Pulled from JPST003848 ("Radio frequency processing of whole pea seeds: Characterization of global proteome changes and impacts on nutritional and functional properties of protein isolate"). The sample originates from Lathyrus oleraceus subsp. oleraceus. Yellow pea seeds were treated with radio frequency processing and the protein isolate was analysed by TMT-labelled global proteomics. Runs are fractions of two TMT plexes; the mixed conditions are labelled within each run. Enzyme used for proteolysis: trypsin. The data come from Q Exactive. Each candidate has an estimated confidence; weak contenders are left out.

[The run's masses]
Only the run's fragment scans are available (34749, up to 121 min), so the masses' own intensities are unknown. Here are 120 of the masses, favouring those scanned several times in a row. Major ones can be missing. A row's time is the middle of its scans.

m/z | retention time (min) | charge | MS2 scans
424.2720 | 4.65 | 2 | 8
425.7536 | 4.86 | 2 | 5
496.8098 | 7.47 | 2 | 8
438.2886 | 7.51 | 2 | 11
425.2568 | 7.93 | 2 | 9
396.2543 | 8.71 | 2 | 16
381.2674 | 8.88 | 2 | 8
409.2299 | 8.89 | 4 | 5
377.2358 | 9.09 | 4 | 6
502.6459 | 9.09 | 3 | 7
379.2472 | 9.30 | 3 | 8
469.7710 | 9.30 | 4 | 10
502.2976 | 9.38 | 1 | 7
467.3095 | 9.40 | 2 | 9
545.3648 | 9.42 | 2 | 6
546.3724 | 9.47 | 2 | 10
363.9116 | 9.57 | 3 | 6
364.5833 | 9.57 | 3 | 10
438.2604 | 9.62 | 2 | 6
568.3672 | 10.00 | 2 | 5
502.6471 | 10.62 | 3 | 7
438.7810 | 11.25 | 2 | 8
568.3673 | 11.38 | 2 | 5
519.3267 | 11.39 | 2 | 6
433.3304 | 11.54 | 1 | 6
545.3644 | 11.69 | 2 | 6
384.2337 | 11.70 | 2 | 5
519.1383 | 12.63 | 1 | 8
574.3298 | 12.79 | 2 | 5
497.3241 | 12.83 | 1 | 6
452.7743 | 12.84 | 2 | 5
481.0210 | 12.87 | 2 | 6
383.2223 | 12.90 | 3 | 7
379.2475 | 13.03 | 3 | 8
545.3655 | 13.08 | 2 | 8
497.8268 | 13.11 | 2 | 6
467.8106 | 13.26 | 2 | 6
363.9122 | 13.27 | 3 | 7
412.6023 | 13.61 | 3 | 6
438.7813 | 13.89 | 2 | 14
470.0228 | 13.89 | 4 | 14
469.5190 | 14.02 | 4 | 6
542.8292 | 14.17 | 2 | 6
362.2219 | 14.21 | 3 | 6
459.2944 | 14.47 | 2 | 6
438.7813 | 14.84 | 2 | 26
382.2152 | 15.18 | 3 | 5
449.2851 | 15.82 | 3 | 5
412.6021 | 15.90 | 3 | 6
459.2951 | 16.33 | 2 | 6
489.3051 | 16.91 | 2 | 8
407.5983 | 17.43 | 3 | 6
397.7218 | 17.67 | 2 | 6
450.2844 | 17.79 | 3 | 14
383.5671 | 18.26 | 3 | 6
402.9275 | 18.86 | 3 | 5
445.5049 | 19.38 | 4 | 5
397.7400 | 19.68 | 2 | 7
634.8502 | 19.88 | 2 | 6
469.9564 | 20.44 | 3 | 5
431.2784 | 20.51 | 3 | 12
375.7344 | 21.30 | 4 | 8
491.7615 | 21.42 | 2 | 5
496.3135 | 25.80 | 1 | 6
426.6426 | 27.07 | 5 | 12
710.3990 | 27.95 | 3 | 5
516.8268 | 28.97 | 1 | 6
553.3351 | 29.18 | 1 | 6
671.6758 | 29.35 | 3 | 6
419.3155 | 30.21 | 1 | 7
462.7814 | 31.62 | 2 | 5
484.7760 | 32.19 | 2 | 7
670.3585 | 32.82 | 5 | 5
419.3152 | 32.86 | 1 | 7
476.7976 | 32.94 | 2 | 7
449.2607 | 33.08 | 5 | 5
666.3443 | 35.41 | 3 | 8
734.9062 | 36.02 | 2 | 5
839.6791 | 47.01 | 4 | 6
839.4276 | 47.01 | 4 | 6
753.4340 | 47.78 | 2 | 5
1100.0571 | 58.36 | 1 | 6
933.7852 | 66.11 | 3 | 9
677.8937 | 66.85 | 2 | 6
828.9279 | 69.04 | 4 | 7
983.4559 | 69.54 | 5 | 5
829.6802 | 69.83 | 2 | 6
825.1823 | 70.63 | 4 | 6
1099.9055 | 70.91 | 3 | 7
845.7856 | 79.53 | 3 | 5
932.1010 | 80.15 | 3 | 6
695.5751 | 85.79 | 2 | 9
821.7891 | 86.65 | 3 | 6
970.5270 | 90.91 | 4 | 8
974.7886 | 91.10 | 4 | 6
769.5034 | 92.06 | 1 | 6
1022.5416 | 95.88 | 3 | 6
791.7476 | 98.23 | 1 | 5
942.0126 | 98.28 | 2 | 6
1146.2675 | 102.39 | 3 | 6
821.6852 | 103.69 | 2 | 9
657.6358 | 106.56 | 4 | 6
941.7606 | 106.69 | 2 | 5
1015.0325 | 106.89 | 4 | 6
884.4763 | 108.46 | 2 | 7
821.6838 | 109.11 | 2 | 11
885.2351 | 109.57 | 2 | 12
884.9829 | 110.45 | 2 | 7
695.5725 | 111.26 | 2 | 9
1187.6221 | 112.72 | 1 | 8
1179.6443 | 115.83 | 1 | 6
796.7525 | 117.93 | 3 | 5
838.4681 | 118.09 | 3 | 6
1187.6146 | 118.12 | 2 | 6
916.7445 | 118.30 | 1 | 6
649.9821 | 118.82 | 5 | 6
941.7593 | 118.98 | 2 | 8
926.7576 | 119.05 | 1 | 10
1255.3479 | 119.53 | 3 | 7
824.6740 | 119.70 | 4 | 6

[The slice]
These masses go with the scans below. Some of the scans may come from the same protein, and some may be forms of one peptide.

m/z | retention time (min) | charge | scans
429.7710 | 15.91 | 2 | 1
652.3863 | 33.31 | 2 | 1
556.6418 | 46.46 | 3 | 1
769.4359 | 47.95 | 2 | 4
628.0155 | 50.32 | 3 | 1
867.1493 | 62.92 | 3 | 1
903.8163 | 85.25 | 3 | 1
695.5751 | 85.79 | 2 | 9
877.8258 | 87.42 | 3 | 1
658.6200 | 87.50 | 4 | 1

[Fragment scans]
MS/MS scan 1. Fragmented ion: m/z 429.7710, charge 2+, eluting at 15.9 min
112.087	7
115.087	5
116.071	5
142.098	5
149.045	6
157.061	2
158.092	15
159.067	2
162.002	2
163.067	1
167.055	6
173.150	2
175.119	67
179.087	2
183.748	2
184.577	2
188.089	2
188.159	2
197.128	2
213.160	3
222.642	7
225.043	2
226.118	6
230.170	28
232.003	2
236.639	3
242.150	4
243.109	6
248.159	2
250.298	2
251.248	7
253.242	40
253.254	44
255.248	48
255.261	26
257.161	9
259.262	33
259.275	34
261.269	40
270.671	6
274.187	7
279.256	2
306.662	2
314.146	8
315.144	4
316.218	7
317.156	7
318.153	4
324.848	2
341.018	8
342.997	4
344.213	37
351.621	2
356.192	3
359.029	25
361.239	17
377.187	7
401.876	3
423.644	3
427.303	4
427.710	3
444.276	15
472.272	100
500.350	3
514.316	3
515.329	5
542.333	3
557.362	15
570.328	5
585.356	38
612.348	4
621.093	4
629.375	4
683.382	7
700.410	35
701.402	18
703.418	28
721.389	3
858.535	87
What each peak is: 175.119 y1, 274.187 y2, 515.329 y5, 344.213 b2, 472.272 b4, 585.356 b5, 158.092 y1-NH3, 257.161 y2-NH3, 316.218 a2, 444.276 a4, 557.362 a5, 858.535 prec, 242.150 int(GAI), 112.087 immonium R-NH3, 230.170 cleaved tag
Ranked matches:
1) (+229.16)-GGGAIVR 0.90

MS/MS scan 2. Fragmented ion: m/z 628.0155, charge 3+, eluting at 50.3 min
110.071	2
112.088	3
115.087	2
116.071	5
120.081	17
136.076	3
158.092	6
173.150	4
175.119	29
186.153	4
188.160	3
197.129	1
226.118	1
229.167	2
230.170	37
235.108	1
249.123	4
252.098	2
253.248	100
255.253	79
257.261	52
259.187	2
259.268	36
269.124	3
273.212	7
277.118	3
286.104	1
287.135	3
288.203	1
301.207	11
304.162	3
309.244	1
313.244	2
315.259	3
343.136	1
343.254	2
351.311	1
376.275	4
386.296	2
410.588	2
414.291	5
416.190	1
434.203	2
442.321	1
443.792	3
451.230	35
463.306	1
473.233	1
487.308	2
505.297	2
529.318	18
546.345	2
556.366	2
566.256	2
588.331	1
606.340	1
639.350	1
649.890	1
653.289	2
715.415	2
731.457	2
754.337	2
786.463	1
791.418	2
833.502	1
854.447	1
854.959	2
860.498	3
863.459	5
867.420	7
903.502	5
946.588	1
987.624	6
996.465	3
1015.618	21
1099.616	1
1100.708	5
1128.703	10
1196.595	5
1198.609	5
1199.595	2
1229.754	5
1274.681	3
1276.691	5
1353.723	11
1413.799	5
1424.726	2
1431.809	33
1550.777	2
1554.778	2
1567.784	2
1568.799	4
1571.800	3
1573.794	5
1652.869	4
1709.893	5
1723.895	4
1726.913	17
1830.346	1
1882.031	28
What each peak is: 175.119 y1, 304.162 y2, 451.230 y3, 226.118 y3(2+), 566.256 y4, 653.289 y5, 754.337 y6, 867.420 y7, 996.465 y8, 1353.723 y9, 791.418 y11(2+), 301.207 b1, 414.291 b2, 529.318 b3, 443.792 b4(2+), 1015.618 b5, 1128.703 b6, 1229.754 b7, 1431.809 b9, 158.092 y1-NH3, 287.135 y2-NH3, 434.203 y3-NH3, 649.890 b8-H2O(2+), 1413.799 b9-H2O, 273.212 a1, 386.296 a2, 987.624 a5, 1100.708 a6, 1882.031 prec, 715.415 int(LDK(+229.16)E), 112.088 immonium R-NH3, 120.081 immonium F, 230.170 cleaved tag
Ranked matches:
1) (+229.16)-ALDK(+229.16)ELTSDFER 0.99

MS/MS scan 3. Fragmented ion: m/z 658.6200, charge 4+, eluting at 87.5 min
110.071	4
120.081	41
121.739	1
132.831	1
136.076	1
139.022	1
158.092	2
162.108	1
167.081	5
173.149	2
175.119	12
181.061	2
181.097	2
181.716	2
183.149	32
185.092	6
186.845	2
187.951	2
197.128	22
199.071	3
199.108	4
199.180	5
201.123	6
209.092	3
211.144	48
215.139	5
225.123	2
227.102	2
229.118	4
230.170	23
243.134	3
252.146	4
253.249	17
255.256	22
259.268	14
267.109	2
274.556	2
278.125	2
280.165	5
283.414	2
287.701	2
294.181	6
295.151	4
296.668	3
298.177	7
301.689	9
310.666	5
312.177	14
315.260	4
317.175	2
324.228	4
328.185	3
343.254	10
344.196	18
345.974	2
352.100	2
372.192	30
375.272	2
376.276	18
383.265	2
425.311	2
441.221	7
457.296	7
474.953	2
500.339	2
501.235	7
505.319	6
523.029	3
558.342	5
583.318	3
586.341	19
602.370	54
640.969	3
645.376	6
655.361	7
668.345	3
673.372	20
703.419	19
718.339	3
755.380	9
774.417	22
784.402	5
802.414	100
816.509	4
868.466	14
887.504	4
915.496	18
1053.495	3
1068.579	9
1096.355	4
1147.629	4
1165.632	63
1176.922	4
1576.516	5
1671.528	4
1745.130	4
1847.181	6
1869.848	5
What each peak is: 175.119 y1, 312.177 y2, 441.221 y3, 668.345 y5, 755.380 y6, 868.466 y7, 1068.579 y9, 1165.632 y10, 583.318 y10(2+), 343.254 b1, 457.296 b2, 586.341 b3, 673.372 b4, 802.414 b5, 915.496 b6, 158.092 y1-NH3, 295.151 y2-NH3, 1147.629 y10-H2O, 655.361 b4-H2O, 784.402 b5-H2O, 315.260 a1, 558.342 a3, 645.376 a4, 774.417 a5, 887.504 a6, 280.165 int(IPS-H2O), 298.177 int(IPS), 324.228 int(PLI), 110.071 immonium H, 230.170 cleaved tag
Ranked matches:
1) (+229.16)-INESEIVEPLIPSILSNLEHR 0.99

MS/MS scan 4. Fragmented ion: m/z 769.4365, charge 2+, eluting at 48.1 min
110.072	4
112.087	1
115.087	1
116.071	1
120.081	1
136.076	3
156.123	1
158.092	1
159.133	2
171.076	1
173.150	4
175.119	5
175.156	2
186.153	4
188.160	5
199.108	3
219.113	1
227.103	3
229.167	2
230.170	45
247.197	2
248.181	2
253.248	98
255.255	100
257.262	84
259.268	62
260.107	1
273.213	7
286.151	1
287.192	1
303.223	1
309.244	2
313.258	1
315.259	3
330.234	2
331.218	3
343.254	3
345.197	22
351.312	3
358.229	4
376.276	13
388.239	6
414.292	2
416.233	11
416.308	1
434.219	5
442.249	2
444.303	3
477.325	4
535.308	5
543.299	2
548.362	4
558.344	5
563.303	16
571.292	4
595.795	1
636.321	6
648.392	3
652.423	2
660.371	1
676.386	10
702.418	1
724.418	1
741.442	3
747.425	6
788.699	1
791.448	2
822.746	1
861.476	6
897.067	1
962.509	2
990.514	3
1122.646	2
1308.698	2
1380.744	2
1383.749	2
What each peak is: 376.276 y1, 477.325 y2, 548.362 y3, 791.448 y5, 1122.646 y8, 345.197 b1, 416.233 b2, 563.303 b3, 676.386 b4, 747.425 b5, 861.476 b6, 990.514 b7, 660.371 y4-NH3, 388.239 a2, 535.308 a3, 648.392 a4, 120.081 immonium F, 230.170 cleaved tag
Ranked matches:
1) (+229.16)-DAFLANEATK(+229.16) 0.99

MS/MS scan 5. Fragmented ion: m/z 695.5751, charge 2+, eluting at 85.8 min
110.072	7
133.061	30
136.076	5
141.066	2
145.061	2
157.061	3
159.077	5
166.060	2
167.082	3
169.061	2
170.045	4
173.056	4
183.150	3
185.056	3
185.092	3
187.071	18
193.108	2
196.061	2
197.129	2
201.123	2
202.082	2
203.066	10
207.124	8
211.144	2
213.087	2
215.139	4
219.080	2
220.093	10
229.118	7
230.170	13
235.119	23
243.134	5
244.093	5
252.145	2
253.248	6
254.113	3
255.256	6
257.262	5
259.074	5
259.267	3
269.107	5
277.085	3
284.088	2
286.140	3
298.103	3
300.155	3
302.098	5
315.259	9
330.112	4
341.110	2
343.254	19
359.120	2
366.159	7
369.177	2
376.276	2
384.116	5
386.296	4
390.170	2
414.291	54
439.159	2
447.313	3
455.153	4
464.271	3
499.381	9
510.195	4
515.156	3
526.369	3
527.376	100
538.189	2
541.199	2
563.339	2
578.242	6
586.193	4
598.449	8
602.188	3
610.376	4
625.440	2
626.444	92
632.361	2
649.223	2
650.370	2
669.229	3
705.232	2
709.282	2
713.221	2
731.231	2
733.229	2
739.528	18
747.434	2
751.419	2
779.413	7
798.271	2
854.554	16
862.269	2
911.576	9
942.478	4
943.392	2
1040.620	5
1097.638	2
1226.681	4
What each peak is: none
Ranked matches: no reliable match

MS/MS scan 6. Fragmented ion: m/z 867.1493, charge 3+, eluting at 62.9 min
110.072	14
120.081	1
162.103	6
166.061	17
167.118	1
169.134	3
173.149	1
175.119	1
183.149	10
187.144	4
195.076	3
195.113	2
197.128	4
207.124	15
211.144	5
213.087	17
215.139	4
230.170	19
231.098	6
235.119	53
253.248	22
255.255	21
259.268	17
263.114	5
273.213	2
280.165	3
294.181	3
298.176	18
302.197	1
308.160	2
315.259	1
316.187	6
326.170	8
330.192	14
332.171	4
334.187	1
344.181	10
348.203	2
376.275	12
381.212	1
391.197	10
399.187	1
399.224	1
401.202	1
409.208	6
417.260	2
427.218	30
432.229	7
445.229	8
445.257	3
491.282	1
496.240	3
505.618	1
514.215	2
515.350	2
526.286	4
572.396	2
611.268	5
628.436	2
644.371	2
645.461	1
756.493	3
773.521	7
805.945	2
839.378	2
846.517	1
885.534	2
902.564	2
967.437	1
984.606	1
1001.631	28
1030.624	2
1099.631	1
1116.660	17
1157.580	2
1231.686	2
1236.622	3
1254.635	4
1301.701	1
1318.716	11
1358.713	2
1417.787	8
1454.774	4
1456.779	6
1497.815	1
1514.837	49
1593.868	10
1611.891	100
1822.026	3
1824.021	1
What each peak is: 376.275 y1, 645.461 y3, 773.521 y4, 902.564 y5, 1001.631 y6, 1116.660 y7, 1231.686 y8, 1318.716 y9, 1417.787 y10, 1514.837 y11, 1611.891 y12, 1822.026 y14, 231.098 b2, 344.181 b3, 445.229 b4, 515.350 y2-NH3, 628.436 y3-NH3, 756.493 y4-NH3, 885.534 y5-NH3, 984.606 y6-NH3, 1099.631 y7-NH3, 1301.701 y9-NH3, 1497.815 y11-NH3, 1593.868 y12-H2O, 213.087 b2-H2O, 326.170 b3-H2O, 427.218 b4-H2O, 526.286 b5-H2O, 316.187 a3, 167.118 int(PP-CO), 169.134 int(VP-CO), 183.149 int(PL-CO), 187.144 int(TL-CO), 195.113 int(PP), 197.128 int(VP), 207.124 int(PH-CO), 211.144 int(PL), 215.139 int(TL), 235.119 int(PH), 280.165 int(TVP-H2O), 294.181 int(PPV), 298.176 int(TVP), 332.171 int(PHP), 334.187 int(VPH), 348.203 int(HPL), 381.212 int(PPVS), 399.187 int(PVSD), 445.257 int(PHPL), 496.240 int(PPVSD), 514.215 int(PVSDD), 611.268 int(PPVSDD), 110.072 immonium H, 230.170 cleaved tag
Ranked matches:
1) (+42.01)-STLTVPHPLPPVSDDVEQLRK(+229.16) 0.99

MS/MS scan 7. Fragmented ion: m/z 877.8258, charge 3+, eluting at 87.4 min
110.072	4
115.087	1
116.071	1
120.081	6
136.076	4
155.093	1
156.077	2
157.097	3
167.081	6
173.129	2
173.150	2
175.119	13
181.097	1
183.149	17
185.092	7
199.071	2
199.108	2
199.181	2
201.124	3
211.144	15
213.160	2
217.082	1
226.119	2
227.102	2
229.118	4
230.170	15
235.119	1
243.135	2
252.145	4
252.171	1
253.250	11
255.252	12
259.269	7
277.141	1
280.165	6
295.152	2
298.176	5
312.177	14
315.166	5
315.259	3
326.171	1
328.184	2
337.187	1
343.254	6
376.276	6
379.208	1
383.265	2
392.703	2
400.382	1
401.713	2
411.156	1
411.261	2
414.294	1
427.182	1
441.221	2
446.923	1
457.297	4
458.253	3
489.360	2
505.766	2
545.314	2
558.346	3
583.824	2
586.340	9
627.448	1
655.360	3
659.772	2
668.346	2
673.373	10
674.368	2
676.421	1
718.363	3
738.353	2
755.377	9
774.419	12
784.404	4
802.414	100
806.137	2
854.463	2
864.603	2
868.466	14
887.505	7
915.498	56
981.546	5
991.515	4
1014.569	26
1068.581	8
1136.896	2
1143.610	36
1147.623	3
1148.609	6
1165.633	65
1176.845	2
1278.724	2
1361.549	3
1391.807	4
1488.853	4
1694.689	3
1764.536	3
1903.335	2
Same neutral mass as scan 3, at another charge and at about the same time. Shared peaks include scan 3's y1, y2, y3, y5, y6, y7, y9 and y10.
What each peak is: 175.119 y1, 312.177 y2, 441.221 y3, 668.346 y5, 755.377 y6, 868.466 y7, 981.546 y8, 1068.581 y9, 1165.633 y10, 1278.724 y11, 1391.807 y12, 1488.853 y13, 343.254 b1, 457.297 b2, 586.340 b3, 673.373 b4, 802.414 b5, 915.498 b6, 1014.569 b7, 1143.610 b8, 295.152 y2-NH3, 738.353 y6-NH3, 1147.623 y10-H2O, 1148.609 y10-NH3, 655.360 b4-H2O, 784.404 b5-H2O, 315.259 a1, 558.346 a3, 774.419 a5, 887.505 a6, 157.097 int(PS-CO), 167.081 int(PS-H2O), 173.129 int(SI-CO), 183.149 int(PL-CO), 185.092 int(PS), 199.071 int(ES-H2O), 199.108 int(EP-CO), 201.124 int(SI), 211.144 int(PL), 213.160 int(IV), 217.082 int(ES), 227.102 int(EP), 229.118 int(VE), 243.135 int(EI), 280.165 int(IPS-H2O), 298.176 int(IPS), 315.166 int(LSN), 326.171 int(VEP), 411.261 int(LIPS), 110.072 immonium H, 230.170 cleaved tag
Ranked matches:
1) (+229.16)-INESEIVEPLIPSILSNLEHR 0.99

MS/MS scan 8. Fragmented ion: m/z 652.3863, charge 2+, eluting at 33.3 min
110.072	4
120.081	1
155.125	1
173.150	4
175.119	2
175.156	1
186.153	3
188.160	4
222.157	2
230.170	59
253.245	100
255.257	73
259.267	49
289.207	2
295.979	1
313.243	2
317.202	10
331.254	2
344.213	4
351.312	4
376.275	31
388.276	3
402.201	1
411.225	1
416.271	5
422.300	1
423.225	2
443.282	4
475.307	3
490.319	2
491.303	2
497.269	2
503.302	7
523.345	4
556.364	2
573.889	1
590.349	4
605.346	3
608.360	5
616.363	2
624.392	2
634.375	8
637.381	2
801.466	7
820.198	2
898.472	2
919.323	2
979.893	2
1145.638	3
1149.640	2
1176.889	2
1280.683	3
What each peak is: 376.275 y1, 491.303 y2, 605.346 y3, 801.466 y5, 317.202 b1, 416.271 b2, 503.302 b3, 289.207 a1, 388.276 a2, 475.307 a3, 230.170 cleaved tag
Ranked matches:
1) (+229.16)-SVSPVNDK(+229.16) 0.75

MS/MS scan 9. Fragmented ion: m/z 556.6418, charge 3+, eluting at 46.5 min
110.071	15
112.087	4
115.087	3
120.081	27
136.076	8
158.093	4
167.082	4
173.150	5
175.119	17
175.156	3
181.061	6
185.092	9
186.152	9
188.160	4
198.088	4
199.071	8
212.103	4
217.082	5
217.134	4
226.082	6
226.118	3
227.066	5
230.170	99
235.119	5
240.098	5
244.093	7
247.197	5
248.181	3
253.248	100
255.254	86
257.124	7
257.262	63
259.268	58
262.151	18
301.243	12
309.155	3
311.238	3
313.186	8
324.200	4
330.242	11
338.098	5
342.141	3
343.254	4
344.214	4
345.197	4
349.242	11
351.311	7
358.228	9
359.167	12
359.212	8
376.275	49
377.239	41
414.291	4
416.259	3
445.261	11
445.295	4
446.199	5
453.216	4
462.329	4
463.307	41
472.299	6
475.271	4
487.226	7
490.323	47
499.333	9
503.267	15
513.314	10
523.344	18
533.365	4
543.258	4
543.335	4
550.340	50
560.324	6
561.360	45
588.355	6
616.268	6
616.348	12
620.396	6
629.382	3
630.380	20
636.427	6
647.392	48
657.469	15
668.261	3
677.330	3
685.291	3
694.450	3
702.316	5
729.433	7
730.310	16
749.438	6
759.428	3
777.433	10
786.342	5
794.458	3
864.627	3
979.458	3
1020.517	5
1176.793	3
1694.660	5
What each peak is: 376.275 y1, 463.307 y2, 550.340 y3, 647.392 y4, 324.200 y4(2+), 377.239 b1, 490.323 b2, 561.360 b3, 777.433 b5, 1020.517 b7, 445.295 y2-H2O, 629.382 y4-H2O, 630.380 b4-H2O, 759.428 b5-H2O, 349.242 a1, 462.329 a2, 533.365 a3, 749.438 a5, 120.081 immonium F, 230.170 cleaved tag
Ranked matches:
1) (+229.16)-FLASEQDPSSK(+229.16) at M+1 0.99

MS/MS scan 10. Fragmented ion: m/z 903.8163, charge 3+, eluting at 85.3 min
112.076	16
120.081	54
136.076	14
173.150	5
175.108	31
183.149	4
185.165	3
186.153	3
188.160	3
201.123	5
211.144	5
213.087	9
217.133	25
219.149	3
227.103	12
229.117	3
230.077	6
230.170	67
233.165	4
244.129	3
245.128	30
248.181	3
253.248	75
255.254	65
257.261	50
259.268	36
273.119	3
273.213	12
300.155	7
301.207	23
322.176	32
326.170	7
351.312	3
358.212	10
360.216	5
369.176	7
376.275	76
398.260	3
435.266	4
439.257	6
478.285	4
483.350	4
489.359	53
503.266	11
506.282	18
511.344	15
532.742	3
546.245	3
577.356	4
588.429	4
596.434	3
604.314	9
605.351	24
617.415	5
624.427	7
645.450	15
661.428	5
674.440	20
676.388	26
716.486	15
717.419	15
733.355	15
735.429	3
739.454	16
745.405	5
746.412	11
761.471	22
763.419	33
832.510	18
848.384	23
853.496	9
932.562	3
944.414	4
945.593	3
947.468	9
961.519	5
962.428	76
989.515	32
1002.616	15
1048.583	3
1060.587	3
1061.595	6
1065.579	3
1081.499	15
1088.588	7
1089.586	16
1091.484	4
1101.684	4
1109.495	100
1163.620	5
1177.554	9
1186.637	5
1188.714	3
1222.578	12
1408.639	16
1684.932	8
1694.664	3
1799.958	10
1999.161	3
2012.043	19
What each peak is: 376.275 y1, 489.359 y2, 617.415 y3, 674.440 y4, 761.471 y5, 832.510 y6, 945.593 y7, 1002.616 y8, 1101.684 y9, 1188.714 y10, 503.266 b3, 604.314 b4, 733.355 b5, 848.384 b6, 962.428 b7, 1109.495 b8, 1222.578 b9, 1408.639 b11, 735.429 y13-H2O(2+), 944.414 b7-H2O, 1091.484 b8-H2O, 1081.499 a8, 244.129 int(SVG), 273.119 int(SGQ), 300.155 int(IAD), 120.081 immonium F, 230.170 cleaved tag
Ranked matches:
1) (+229.16)-SGETEDNFIADLSVGLASGQIK(+229.16) 0.99
Probably co-isolated: (+229.16)-EFVASPEVPFIVDDSEAGVLK(+229.16)/3 at m/z 902.83, with 506.282 b2, 588.429 y3, 605.351 b3, 645.450 y4, 676.388 b4, 716.486 y5, 763.419 b5, 932.562 y7, 989.515 b7, 1088.588 b8

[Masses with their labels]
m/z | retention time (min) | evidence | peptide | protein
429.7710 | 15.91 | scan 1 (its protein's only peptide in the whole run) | (+229.16)-GGGAIVR | DUF7745 domain-containing protein (A0A9D4YDM7) (rests on one peptide)
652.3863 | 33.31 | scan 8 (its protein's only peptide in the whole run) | (+229.16)-SVSPVNDK(+229.16) (uncertain) | Arginine/serine-rich splicing factor (A0A9D5AXV7), if the peptide is right (rests on one peptide)
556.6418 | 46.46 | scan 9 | (+229.16)-FLASEQDPSSK(+229.16) at M+1 | Coatomer subunit beta (A0A9D4VXQ5)
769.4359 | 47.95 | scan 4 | (+229.16)-DAFLANEATK(+229.16) | Annexin (A0A9D4YC37)
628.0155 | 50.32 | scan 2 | (+229.16)-ALDK(+229.16)ELTSDFER | Annexin (A0A9D4YC37)
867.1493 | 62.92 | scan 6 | (+42.01)-STLTVPHPLPPVSDDVEQLRK(+229.16) | Annexin (A0A9D4YC37)
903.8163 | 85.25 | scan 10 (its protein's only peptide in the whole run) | (+229.16)-SGETEDNFIADLSVGLASGQIK(+229.16) | phosphopyruvate hydratase (A0A9D4YKS0) (rests on one peptide)
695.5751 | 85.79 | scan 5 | unlabelled | -
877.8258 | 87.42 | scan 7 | (+229.16)-INESEIVEPLIPSILSNLEHR | Coatomer subunit beta (A0A9D4VXQ5)
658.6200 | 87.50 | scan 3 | (+229.16)-INESEIVEPLIPSILSNLEHR | Coatomer subunit beta (A0A9D4VXQ5)

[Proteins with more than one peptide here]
- Scans 2, 4 and 6: 3 peptides of Annexin (KIW84_022274, A0A9D4YC37). These scans cover residues 2-22, 64-75 and 88-97 of its 316 residues.
- Scans 3, 7 and 9: 2 peptides of Coatomer subunit beta (KIW84_076892, A0A9D4VXQ5). These scans cover residues 123-143 and 178-188 of its 950 residues.